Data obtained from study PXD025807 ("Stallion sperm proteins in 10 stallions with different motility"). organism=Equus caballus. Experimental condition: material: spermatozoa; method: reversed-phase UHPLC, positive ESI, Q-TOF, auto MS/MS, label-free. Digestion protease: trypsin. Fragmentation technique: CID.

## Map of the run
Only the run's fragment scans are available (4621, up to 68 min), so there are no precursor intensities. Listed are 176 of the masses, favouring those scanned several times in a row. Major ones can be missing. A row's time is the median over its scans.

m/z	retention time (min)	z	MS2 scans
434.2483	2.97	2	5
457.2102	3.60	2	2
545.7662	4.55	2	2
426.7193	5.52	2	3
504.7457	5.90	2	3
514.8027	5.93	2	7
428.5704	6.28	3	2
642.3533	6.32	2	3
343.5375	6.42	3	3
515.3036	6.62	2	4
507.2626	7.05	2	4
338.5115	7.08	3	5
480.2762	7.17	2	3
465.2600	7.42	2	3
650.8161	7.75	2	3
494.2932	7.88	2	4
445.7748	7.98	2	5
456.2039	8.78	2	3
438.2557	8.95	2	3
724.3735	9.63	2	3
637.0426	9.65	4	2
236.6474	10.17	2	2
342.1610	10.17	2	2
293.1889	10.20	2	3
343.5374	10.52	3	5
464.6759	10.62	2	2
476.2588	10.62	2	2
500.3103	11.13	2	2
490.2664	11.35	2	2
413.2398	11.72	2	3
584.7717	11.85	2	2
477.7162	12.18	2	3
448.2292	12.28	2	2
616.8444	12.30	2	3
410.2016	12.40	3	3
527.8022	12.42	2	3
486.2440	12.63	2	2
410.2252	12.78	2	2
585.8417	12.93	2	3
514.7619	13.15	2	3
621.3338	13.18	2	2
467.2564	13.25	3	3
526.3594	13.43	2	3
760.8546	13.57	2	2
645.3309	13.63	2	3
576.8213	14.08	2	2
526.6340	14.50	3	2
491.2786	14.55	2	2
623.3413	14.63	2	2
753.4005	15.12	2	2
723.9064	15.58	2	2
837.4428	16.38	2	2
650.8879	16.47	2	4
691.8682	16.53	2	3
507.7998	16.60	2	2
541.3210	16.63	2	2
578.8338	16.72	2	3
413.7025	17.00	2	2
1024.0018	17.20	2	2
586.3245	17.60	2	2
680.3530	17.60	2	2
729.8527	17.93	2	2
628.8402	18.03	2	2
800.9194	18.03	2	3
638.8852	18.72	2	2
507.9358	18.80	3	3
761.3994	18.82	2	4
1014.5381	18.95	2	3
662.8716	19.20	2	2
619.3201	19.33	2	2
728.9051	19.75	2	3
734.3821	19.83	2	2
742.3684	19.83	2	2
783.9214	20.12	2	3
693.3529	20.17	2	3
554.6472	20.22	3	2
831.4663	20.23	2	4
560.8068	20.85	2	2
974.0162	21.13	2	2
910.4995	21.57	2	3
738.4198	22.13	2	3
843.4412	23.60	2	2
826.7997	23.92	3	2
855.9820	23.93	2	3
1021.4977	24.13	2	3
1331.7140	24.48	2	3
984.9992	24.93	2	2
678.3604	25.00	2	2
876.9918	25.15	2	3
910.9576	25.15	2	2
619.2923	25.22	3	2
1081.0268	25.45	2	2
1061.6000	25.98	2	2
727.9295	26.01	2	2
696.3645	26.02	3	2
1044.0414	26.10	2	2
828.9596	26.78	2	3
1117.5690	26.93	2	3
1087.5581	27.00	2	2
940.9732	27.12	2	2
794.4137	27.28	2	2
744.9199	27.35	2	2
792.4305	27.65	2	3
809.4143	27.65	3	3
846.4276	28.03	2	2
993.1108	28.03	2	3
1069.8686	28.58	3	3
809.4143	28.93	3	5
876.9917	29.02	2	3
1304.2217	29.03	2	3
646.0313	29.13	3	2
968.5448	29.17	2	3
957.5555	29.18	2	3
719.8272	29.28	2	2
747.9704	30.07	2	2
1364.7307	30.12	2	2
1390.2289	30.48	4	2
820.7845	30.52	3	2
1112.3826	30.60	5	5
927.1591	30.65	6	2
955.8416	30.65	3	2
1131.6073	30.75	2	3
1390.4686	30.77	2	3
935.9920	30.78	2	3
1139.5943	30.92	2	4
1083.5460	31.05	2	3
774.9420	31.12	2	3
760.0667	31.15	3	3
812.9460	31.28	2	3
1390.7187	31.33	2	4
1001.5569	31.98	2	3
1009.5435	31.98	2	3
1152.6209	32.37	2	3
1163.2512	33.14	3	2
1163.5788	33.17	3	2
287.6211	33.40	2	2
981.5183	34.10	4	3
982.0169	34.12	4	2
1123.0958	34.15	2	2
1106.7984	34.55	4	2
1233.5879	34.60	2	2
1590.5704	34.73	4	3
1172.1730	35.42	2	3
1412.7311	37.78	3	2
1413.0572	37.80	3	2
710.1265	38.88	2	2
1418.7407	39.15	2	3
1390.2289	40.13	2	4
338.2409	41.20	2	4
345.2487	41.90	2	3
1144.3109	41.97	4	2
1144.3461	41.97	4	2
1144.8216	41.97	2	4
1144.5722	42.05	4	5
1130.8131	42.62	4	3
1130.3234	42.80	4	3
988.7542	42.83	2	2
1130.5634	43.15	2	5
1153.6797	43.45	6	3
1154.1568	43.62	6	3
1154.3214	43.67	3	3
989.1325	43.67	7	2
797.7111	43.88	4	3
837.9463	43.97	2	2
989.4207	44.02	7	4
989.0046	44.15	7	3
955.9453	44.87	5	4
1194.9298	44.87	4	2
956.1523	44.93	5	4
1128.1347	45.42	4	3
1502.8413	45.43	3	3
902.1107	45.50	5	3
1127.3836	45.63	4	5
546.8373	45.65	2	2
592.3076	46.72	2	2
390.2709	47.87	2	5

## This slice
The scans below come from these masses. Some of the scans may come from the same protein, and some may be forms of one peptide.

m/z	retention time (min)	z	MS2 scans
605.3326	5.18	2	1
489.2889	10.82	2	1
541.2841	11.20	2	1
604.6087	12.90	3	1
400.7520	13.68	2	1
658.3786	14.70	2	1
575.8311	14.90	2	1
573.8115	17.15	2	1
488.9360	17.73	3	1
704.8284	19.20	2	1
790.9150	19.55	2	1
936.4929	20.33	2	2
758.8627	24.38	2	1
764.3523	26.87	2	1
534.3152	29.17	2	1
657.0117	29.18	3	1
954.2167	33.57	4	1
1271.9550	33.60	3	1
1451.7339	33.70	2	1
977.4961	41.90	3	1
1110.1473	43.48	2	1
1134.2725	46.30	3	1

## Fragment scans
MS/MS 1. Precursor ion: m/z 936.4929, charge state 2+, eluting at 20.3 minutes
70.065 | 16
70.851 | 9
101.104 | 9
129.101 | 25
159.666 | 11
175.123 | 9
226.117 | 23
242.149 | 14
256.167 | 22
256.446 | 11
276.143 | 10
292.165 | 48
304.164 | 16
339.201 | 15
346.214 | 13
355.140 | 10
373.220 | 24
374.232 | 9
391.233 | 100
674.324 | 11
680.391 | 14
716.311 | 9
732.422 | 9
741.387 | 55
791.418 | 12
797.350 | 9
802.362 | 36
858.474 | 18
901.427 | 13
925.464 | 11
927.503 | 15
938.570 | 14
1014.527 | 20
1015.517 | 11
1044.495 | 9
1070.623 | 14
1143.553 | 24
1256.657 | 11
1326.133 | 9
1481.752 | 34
Marked peaks: 391.23 = b3+ | 741.39 = y13++ | 292.17 = b2+ | 802.36 = y7+ | 1481.75 = y13+ | 373.22 = b3-H2O+ | 1143.55 = y10+ | 226.12 = int. PQ | 1014.53 = y9+ | 858.47 = b7+ | 304.16 = y2+ | 70.07 = imm. P | 927.50 = precursor-H2O++ | 339.20 = int. PQL | 1070.62 = b9+ | 242.15 = int. QL | 901.43 = y8+ | 1256.66 = y11+
Peptide call: YKVPQLEIVPNSAEER
Probability: 99%
Next best: n/a

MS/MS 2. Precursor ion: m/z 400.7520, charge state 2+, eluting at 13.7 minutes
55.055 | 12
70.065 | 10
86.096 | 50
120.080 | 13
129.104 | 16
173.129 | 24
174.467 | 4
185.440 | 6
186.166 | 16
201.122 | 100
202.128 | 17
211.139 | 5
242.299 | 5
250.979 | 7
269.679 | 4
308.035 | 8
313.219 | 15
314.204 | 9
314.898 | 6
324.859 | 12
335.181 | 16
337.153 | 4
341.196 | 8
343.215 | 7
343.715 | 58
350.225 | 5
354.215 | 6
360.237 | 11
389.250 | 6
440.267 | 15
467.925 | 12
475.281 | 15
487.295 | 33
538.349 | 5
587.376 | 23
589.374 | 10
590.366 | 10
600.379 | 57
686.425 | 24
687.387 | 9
Marked peaks: no ion series assigned
Peptide call: no confident match

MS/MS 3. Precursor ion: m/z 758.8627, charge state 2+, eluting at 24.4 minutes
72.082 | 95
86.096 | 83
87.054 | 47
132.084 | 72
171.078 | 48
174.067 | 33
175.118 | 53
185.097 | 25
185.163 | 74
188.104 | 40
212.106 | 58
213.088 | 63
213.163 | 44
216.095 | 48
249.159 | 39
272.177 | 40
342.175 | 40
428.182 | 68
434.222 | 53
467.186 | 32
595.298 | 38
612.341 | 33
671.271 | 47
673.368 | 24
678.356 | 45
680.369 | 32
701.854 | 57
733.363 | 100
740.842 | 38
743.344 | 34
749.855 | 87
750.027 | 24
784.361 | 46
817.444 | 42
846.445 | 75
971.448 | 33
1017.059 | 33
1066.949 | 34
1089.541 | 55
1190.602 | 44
Marked peaks: 733.36 = y7+ | 749.86 = precursor-H2O++ | 86.10 = imm. L/I | 846.45 = y8+ | 428.18 = b4+ | 213.09 = b2+ | 1089.54 = y10+ | 175.12 = y1+ | 434.22 = y4+ | 216.10 = int. NT | 671.27 = b6+ | 87.05 = imm. N | 784.36 = b7+ | 1190.60 = y11+ | 188.10 = int. NT-CO | 467.19 = b5-H2O+
Peptide call: DPNTGWIGELGAMR
Probability: 99%
Next best: n/a

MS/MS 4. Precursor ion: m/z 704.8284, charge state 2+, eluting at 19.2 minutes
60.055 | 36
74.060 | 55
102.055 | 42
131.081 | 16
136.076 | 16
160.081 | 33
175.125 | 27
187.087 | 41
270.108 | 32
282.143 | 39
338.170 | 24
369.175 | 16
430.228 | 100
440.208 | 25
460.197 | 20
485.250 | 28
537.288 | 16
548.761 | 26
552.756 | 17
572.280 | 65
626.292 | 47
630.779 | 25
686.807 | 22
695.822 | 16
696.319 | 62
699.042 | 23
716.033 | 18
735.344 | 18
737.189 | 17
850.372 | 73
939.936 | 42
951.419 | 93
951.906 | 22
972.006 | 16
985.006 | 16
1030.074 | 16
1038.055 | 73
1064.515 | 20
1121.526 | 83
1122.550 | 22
Marked peaks: 951.42 = y7+ | 1121.53 = y9+ | 850.37 = y6+ | 572.28 = y4+ | 74.06 = imm. T | 102.06 = imm. E | 270.11 = b3-H2O+ | 485.25 = y3+ | 440.21 = b5-H2O+ | 735.34 = y5+ | 552.76 = y9-NH3++ | 131.08 = a2+ | 136.08 = imm. Y | 695.82 = precursor-H2O++
Peptide call: ASEGLTDYSFYR
Probability: 90%
Next best: n/a

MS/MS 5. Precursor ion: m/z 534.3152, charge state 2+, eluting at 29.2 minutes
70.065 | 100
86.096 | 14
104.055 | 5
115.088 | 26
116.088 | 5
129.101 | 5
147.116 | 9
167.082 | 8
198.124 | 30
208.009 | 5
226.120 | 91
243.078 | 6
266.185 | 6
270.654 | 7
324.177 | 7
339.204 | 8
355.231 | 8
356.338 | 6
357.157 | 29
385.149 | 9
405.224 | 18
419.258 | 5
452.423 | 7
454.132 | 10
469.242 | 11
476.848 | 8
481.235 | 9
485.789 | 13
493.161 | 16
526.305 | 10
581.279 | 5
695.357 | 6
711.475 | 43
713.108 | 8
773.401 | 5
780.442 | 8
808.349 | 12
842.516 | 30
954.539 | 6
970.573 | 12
Marked peaks: no ion series assigned
Peptide call: no reliable match

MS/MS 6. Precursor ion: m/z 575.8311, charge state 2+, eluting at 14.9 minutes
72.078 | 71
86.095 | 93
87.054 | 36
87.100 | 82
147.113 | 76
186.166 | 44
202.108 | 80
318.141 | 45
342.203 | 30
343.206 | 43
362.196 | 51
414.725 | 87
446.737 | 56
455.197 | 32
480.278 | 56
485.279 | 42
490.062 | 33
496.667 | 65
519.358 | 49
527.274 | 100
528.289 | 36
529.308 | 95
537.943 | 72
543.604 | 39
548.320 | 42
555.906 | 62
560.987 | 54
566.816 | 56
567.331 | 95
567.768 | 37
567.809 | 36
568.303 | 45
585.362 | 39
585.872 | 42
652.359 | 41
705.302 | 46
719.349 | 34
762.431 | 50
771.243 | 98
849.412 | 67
Marked peaks: 529.31 = b5+ | 86.10 = imm. L/I | 147.11 = y1+ | 72.08 = imm. V | 566.82 = precursor-H2O++ | 87.05 = imm. N
Peptide call: RATTVFNTLK
Probability: 60%
Next best: n/a

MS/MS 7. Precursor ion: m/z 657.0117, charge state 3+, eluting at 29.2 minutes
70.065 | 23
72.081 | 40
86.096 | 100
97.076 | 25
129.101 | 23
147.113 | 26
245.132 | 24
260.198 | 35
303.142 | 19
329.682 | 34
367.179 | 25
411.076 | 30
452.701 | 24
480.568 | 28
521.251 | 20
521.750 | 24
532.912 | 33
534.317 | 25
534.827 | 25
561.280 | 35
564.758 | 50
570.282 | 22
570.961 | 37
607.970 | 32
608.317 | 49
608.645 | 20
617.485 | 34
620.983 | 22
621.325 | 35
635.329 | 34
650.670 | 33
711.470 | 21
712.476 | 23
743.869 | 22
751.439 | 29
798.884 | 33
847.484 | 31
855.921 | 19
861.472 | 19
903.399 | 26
Marked peaks: no ion series assigned
Peptide call: unidentified

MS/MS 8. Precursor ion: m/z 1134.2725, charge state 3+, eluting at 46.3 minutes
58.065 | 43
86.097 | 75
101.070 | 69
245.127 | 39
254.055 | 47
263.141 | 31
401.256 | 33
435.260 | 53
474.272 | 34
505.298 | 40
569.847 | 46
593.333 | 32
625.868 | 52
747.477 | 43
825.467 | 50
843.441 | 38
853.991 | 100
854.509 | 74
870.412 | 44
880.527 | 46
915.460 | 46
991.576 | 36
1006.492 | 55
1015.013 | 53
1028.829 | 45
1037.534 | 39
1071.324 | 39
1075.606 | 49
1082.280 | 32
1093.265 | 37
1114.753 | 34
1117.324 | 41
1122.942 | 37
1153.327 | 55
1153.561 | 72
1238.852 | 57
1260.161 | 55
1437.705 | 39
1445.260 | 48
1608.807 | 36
Marked peaks: 86.10 = imm. L/I | 1153.56 = y9+ | 101.07 = a1+ | 1006.49 = y8+ | 435.26 = b4-NH3+ | 747.48 = b7-H2O+ | 1437.71 = y12+ | 843.44 = y7+ | 593.33 = y5+
Peptide call: QPIIISIMLQLSQQLSGINAVFYYSTGIFR
Probability: 60%
Next best: n/a

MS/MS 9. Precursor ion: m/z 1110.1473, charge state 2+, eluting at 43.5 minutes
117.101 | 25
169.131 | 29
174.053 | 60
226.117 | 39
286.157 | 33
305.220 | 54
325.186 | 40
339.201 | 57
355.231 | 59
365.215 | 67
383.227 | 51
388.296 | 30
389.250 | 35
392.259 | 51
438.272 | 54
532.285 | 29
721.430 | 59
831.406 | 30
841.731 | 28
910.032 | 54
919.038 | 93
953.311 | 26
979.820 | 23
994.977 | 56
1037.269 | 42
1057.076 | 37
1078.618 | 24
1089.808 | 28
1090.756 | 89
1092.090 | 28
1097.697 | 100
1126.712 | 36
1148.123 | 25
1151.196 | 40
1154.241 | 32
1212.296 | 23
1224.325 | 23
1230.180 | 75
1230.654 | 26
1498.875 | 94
Marked peaks: 1498.88 = y14+ | 919.04 = y17++ | 365.22 = b4-H2O+ | 355.23 = a4+ | 721.43 = b7+ | 339.20 = int. PQL | 910.03 = y17-H2O++ | 438.27 = int. VPQL | 383.23 = b4+ | 325.19 = int. VPQ | 389.25 = y3+ | 169.13 = a2+ | 1078.62 = y10+
Peptide call: VPSVPQLPPLLGMLLAGFTIR
Probability: 60%
Next best: n/a

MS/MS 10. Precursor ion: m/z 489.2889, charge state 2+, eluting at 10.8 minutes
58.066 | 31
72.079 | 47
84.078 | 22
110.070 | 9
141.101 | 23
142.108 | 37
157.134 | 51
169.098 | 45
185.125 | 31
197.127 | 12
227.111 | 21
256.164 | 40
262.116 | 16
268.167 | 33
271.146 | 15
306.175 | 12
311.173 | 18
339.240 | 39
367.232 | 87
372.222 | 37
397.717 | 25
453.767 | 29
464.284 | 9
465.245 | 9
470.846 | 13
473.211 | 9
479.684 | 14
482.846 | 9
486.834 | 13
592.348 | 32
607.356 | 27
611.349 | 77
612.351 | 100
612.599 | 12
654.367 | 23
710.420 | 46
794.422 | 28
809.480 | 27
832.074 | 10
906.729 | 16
Marked peaks: 367.23 = b4+ | 611.35 = y6+ | 72.08 = imm. V | 710.42 = y7+ | 169.10 = b2+ | 339.24 = a4+ | 372.22 = y3+ | 268.17 = b3+ | 453.77 = y9++ | 809.48 = y8+ | 141.10 = a2+ | 197.13 = int. PV | 306.18 = y6++ | 465.25 = int. PAAPQ | 464.28 = b5+
Peptide call: APVVPAAPQK
Probability: 90%
Next best: n/a

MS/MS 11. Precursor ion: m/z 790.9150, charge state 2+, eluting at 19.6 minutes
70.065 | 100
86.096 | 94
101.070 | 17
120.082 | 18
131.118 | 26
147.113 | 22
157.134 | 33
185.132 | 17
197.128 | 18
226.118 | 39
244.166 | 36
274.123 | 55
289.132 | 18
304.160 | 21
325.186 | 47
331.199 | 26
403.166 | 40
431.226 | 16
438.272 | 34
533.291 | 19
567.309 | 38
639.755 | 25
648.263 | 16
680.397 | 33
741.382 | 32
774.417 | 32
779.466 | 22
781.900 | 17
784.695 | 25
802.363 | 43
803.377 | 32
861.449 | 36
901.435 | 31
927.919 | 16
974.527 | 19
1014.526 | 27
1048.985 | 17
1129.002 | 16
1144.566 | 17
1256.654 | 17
Compared with scan 1, the neutral mass is about 291.16 Da lighter. Shared peaks include that scan's y2+, y7+, y8+, y9+, y11+ and y13++. Moved by the same mass: scan 1's b7+ to 567.31 (b5+ here), b9+ to 779.47 (b7+ here).
Marked peaks: 70.07 = imm. P | 86.10 = imm. L/I | 325.19 = b3+ | 802.36 = y7+ | 226.12 = int. PQ | 567.31 = b5+ | 438.27 = b4+ | 680.40 = b6+ | 741.38 = y13++ | 901.44 = y8+ | 1014.53 = y9+ | 779.47 = b7+ | 304.16 = y2+ | 197.13 = b2+ | 781.90 = precursor-H2O++ | 101.07 = imm. Q | 1256.65 = y11+
Peptide call: VPQLEIVPNSAEER
Probability: 99%
Next best: n/a
Probably co-isolated: IC[Carbamidomethyl]ELC[Carbamidomethyl]SC[Carbamidomethyl]KDETLSC[Carbamidomethyl]IGLSPK, charge 3, m/z 790.70; its peaks: 147.11 = y1+ | 244.17 = y2+ | 274.12 = b2+ | 331.20 = y3+ | 403.17 = b3+ | 774.42 = y7+ | 861.45 = y8+ | 974.53 = y9+

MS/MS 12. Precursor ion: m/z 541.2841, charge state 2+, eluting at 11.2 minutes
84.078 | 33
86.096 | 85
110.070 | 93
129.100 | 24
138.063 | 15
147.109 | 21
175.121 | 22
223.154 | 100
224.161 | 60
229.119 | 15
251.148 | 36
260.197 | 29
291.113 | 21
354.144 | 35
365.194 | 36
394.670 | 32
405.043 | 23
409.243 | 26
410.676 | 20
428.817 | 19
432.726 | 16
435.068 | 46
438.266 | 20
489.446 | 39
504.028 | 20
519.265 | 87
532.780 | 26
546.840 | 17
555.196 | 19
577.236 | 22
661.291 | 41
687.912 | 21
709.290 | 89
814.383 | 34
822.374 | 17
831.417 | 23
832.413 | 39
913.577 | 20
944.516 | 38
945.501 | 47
Marked peaks: 223.15 = a2+ | 110.07 = imm. H | 709.29 = b6+ | 86.10 = imm. L/I | 944.52 = y8+ | 365.19 = b3+ | 251.15 = b2+ | 260.20 = y2+ | 532.78 = precursor-NH3++ | 831.42 = y7+ | 577.24 = b5-NH3+ | 822.37 = b7+ | 229.12 = int. DI
Peptide call: HLNNDDILK
Probability: 99%
Next best: n/a

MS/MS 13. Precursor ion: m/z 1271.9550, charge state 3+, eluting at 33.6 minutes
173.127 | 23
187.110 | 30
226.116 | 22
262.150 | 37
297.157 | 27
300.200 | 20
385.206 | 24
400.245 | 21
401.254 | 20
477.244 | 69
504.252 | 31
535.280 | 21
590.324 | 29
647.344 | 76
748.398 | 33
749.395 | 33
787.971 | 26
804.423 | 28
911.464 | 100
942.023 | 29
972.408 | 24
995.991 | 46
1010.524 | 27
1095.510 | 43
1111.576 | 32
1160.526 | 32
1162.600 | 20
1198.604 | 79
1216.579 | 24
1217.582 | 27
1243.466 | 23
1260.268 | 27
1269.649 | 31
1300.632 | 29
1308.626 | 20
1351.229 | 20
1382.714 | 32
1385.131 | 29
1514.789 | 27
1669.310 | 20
Marked peaks: 911.46 = y8+ | 1198.60 = y11+ | 647.34 = y6+ | 477.24 = y4+ | 1095.51 = b22++ | 262.15 = y2+ | 748.40 = y7+ | 1111.58 = y10+ | 1382.71 = y13+ | 1269.65 = y12+ | 590.32 = y5+ | 804.42 = y15-NH3++ | 1010.52 = y9+ | 297.16 = int. AGPA | 385.21 = int. AAEL | 1216.58 = b24++ | 173.13 = a2+ | 226.12 = int. AGP | 1308.63 = b26++ | 1669.31 = b33++
Peptide call: VTVEDEDDLVAEADHLAGPAAAELLASTVYTGISQSR
Probability: 90%
Next best: n/a

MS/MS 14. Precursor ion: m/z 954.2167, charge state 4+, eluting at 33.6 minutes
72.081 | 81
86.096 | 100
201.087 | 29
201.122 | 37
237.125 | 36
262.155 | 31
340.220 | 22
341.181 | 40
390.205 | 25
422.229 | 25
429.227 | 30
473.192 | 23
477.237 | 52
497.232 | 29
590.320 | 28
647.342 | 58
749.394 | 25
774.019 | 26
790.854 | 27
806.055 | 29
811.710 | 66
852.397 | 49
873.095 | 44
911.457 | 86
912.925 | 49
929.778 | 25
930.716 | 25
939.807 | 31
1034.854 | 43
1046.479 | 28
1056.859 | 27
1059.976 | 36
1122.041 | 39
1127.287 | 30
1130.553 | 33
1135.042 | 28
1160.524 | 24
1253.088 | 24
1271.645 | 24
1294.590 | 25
Same neutral mass as scan 13, in a different charge state and at about the same time. The peaks in common include scan 13's y2+, y4+, y5+, y6+ and y8+.
Marked peaks: 86.10 = imm. L/I | 911.46 = y8+ | 72.08 = imm. V | 647.34 = y6+ | 477.24 = y4+ | 201.12 = b2+ | 1059.98 = b21++ | 262.16 = y2+ | 429.23 = b4+ | 590.32 = y5+ | 390.21 = y3+
Peptide call: VTVEDEDDLVAEADHLAGPAAAELLASTVYTGISQSR
Probability: 90%
Next best: n/a

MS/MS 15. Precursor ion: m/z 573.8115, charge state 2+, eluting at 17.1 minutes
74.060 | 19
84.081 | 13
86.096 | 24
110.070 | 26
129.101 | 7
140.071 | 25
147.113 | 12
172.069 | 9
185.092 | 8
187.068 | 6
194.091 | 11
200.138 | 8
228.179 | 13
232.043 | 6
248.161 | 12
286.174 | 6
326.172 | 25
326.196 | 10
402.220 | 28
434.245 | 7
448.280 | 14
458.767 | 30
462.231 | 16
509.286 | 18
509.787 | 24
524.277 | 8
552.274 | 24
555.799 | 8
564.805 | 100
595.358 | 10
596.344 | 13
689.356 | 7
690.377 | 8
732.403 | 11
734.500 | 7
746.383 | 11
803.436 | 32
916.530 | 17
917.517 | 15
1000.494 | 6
Marked peaks: 564.81 = precursor-H2O++ | 803.44 = y7+ | 458.77 = y8++ | 402.22 = y7++ | 110.07 = imm. H | 326.17 = b3-H2O+ | 552.27 = b5+ | 86.10 = imm. L/I | 74.06 = imm. T | 509.29 = y9++ | 916.53 = y8+ | 448.28 = y4+ | 84.08 = imm. K-NH3 | 248.16 = y2+ | 147.11 = y1+ | 732.40 = y6+ | 129.10 = y1-H2O+ | 286.17 = int. TLA | 1000.49 = b9+
Peptide call: ETLAHFSLTK
Probability: 99%
Next best: n/a

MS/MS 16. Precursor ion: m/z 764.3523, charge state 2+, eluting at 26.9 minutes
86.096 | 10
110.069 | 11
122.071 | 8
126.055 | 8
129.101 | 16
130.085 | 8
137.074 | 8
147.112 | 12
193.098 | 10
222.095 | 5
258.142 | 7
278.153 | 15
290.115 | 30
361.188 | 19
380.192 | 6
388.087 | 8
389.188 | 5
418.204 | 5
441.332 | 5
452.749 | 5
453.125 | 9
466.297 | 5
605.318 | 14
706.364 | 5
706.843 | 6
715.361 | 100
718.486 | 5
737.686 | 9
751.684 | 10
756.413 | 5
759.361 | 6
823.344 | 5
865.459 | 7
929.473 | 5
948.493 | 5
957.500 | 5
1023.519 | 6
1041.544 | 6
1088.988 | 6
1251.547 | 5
Marked peaks: 129.10 = y1-H2O+ | 278.15 = y2+ | 147.11 = y1+ | 130.09 = y1-NH3+ | 258.14 = b2+ | 389.19 = y3-H2O+
Peptide call: KEEQYSQEVEMK
Probability: 90%
Next best: n/a

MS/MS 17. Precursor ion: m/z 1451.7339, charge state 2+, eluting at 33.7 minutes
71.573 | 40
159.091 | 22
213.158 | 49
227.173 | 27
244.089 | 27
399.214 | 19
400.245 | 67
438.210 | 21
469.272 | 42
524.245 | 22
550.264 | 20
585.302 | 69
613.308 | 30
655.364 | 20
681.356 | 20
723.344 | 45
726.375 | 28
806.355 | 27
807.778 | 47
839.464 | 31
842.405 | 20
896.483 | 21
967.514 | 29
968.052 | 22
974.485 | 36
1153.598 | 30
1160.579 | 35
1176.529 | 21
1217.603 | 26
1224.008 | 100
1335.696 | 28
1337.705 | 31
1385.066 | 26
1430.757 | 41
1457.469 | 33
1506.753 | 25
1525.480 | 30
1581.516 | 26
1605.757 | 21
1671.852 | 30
Marked peaks: 469.27 = b5+ | 839.46 = b9+ | 1153.60 = b12+ | 967.51 = b11+ | 726.38 = b8+ | 1335.70 = y11+ | 227.17 = b2+ | 1217.60 = y21++ | 159.09 = imm. W | 896.48 = b10+
Peptide call: IIGGQDAALGAWPWMVSLQVFTYHNK
Probability: 90%
Next best: n/a

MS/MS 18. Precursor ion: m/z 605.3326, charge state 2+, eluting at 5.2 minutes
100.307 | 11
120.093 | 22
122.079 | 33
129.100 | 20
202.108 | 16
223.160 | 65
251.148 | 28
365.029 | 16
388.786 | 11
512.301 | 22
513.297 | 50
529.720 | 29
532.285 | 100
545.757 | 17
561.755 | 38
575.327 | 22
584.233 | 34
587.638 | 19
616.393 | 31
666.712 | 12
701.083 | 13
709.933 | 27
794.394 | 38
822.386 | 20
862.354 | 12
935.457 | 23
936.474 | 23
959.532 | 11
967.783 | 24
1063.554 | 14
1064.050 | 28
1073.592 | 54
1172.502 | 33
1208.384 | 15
Relative to scan 12, the neutral mass is about 128.10 Da heavier. Recurring here: that scan's b2+ and b7+. Shifted by that mass: scan 12's y7+ to 959.53 (y8+ here).
Marked peaks: 532.29 = b9++ | 616.39 = y5+ | 251.15 = b2+ | 935.46 = b8+ | 822.39 = b7+ | 1063.55 = b9+ | 959.53 = y8+
Peptide call: HLNNDDILKK
Probability: 95%
Next best: n/a

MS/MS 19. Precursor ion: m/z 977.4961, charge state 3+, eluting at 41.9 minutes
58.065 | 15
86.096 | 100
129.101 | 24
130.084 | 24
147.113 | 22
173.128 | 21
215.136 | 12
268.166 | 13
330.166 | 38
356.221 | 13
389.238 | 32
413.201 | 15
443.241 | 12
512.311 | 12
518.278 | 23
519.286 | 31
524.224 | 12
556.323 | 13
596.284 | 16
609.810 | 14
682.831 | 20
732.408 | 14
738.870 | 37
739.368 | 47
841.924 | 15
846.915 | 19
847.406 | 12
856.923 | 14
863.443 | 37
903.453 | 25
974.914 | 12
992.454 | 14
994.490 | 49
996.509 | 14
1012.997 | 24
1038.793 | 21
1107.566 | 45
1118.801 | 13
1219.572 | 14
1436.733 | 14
Marked peaks: 86.10 = imm. L/I | 994.49 = y8+ | 1107.57 = y9+ | 330.17 = int. IES | 863.44 = y7+ | 389.24 = y3+ | 129.10 = y1-H2O+ | 130.08 = y1-NH3+ | 518.28 = y4+ | 147.11 = y1+ | 732.41 = y6+ | 1436.73 = y12+ | 215.14 = int. TI
Peptide call: YLDMGTTQVSLATIESILMMTLELEK
Probability: 90%
Next best: n/a

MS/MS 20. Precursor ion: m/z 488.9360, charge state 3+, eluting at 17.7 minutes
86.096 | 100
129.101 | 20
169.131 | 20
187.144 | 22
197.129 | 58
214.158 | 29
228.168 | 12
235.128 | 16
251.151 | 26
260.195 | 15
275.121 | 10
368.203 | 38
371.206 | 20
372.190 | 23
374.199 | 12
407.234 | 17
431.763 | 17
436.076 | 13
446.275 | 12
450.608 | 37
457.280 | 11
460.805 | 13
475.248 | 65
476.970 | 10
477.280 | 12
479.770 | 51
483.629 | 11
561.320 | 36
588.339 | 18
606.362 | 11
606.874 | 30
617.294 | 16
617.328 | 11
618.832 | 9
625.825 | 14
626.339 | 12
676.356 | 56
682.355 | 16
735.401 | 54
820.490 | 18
Marked peaks: 86.10 = imm. L/I | 197.13 = y3++ | 676.36 = y12++ | 561.32 = y10++ | 187.14 = a2+ | 129.10 = y1-H2O+ | 820.49 = y7+ | 625.83 = y11++ | 228.17 = y2-H2O+ | 617.33 = y11-NH3++
Peptide call: ITESDVKGELFVK
Probability: 90%
Next best: n/a

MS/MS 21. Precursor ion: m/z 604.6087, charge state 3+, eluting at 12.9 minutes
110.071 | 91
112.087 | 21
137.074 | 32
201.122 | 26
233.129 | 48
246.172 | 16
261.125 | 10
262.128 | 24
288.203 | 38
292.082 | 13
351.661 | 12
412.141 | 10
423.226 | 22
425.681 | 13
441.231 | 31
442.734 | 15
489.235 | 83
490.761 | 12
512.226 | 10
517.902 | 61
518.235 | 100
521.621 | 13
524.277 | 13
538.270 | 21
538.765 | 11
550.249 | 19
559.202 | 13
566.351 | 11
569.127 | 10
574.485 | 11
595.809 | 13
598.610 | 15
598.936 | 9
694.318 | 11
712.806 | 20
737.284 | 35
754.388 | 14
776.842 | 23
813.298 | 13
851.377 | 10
Marked peaks: 518.24 = y13+++ 13C | 110.07 = imm. H | 517.90 = y13+++ | 233.13 = a2+ | 737.28 = y6+ | 538.27 = b9++ | 112.09 = imm. R-NH3 | 598.61 = precursor-H2O+++ | 261.13 = b2+ | 598.94 = precursor-NH3+++
Peptide call: YPHDVVNHLSC[Carbamidomethyl]DEAR
Probability: 60%
Next best: n/a

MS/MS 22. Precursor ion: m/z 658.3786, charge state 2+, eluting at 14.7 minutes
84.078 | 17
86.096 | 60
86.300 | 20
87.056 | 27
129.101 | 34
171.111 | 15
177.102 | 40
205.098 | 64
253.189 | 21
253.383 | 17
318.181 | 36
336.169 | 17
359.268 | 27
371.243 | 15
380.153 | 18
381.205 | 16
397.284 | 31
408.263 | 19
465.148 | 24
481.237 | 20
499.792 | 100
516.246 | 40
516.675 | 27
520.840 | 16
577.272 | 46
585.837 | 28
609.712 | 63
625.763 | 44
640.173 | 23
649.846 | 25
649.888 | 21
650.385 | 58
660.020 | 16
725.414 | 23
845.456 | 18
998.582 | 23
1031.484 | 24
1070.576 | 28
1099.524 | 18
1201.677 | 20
Marked peaks: 499.79 = y9++ | 205.10 = b2+ | 86.10 = imm. L/I | 650.39 = y6+ | 177.10 = a2+ | 318.18 = b3+ | 129.10 = y1-H2O+ | 1070.58 = b10+ | 359.27 = y3+ | 998.58 = y9+ | 481.24 = b4+
Peptide call: GFIYGKPGHLVK
Probability: 99%
Next best: n/a

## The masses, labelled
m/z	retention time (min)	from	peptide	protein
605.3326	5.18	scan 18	HLNNDDILKK	SPESP1
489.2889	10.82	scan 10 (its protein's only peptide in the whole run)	APVVPAAPQK	GARIN5B (rests on one peptide)
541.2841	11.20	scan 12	HLNNDDILK	SPESP1
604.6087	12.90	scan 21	YPHDVVNHLSC[Carbamidomethyl]DEAR (uncertain)	SPACA9, if the peptide is right
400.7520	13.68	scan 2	unassigned	-
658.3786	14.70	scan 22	GFIYGKPGHLVK	ZPBP2
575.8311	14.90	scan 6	RATTVFNTLK (uncertain)	SPESP1, if the peptide is right
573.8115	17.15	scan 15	ETLAHFSLTK	HK1
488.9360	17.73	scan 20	ITESDVKGELFVK	IZUMO1
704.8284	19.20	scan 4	ASEGLTDYSFYR	IZUMO1
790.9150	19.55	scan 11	VPQLEIVPNSAEER	CSN1S1 of Bos taurus, a contaminant
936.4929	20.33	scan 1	YKVPQLEIVPNSAEER	CSN1S1 of Bos taurus, a contaminant
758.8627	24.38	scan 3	DPNTGWIGELGAMR	IL4I1
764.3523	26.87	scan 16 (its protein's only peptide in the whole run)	KEEQYSQEVEMK	Uncharacterized protein (A0A3Q2I595) (rests on one peptide)
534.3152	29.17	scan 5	unassigned	-
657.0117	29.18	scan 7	unassigned	-
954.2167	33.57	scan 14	VTVEDEDDLVAEADHLAGPAAAELLASTVYTGISQSR	Chromosome 5 C1orf56 homolog (A0A9L0SLJ4)
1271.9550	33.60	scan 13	VTVEDEDDLVAEADHLAGPAAAELLASTVYTGISQSR	Chromosome 5 C1orf56 homolog (A0A9L0SLJ4)
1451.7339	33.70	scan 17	IIGGQDAALGAWPWMVSLQVFTYHNK	ACR
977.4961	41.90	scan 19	YLDMGTTQVSLATIESILMMTLELEK	LRRC37A/B like protein 1 C-terminal domain-containing protein (A0A9L0T5T2)
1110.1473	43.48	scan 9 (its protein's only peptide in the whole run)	VPSVPQLPPLLGMLLAGFTIR (uncertain)	SLC9B1, if the peptide is right (rests on one peptide)
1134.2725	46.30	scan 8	QPIIISIMLQLSQQLSGINAVFYYSTGIFR (uncertain)	SLC2A3, if the peptide is right

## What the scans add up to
- Scans 1 and 11: 2 peptides of Alpha-S1-casein (CSN1S1, P02662, Bos taurus), a common contaminant. These scans cover residues 119-134 of its 214 residues.
- Scans 4 and 20: 2 peptides of Izumo sperm-oocyte fusion 1 (IZUMO1, A0A3Q2KUM8). These scans cover residues 97-109 and 189-200 of its 358 residues.
- Scans 12 and 18: 2 peptides of Sperm equatorial segment protein 1 (SPESP1, A0A3Q2HFA8). These scans cover residues 209-218 of its 355 residues. Scan 6 may belong here too.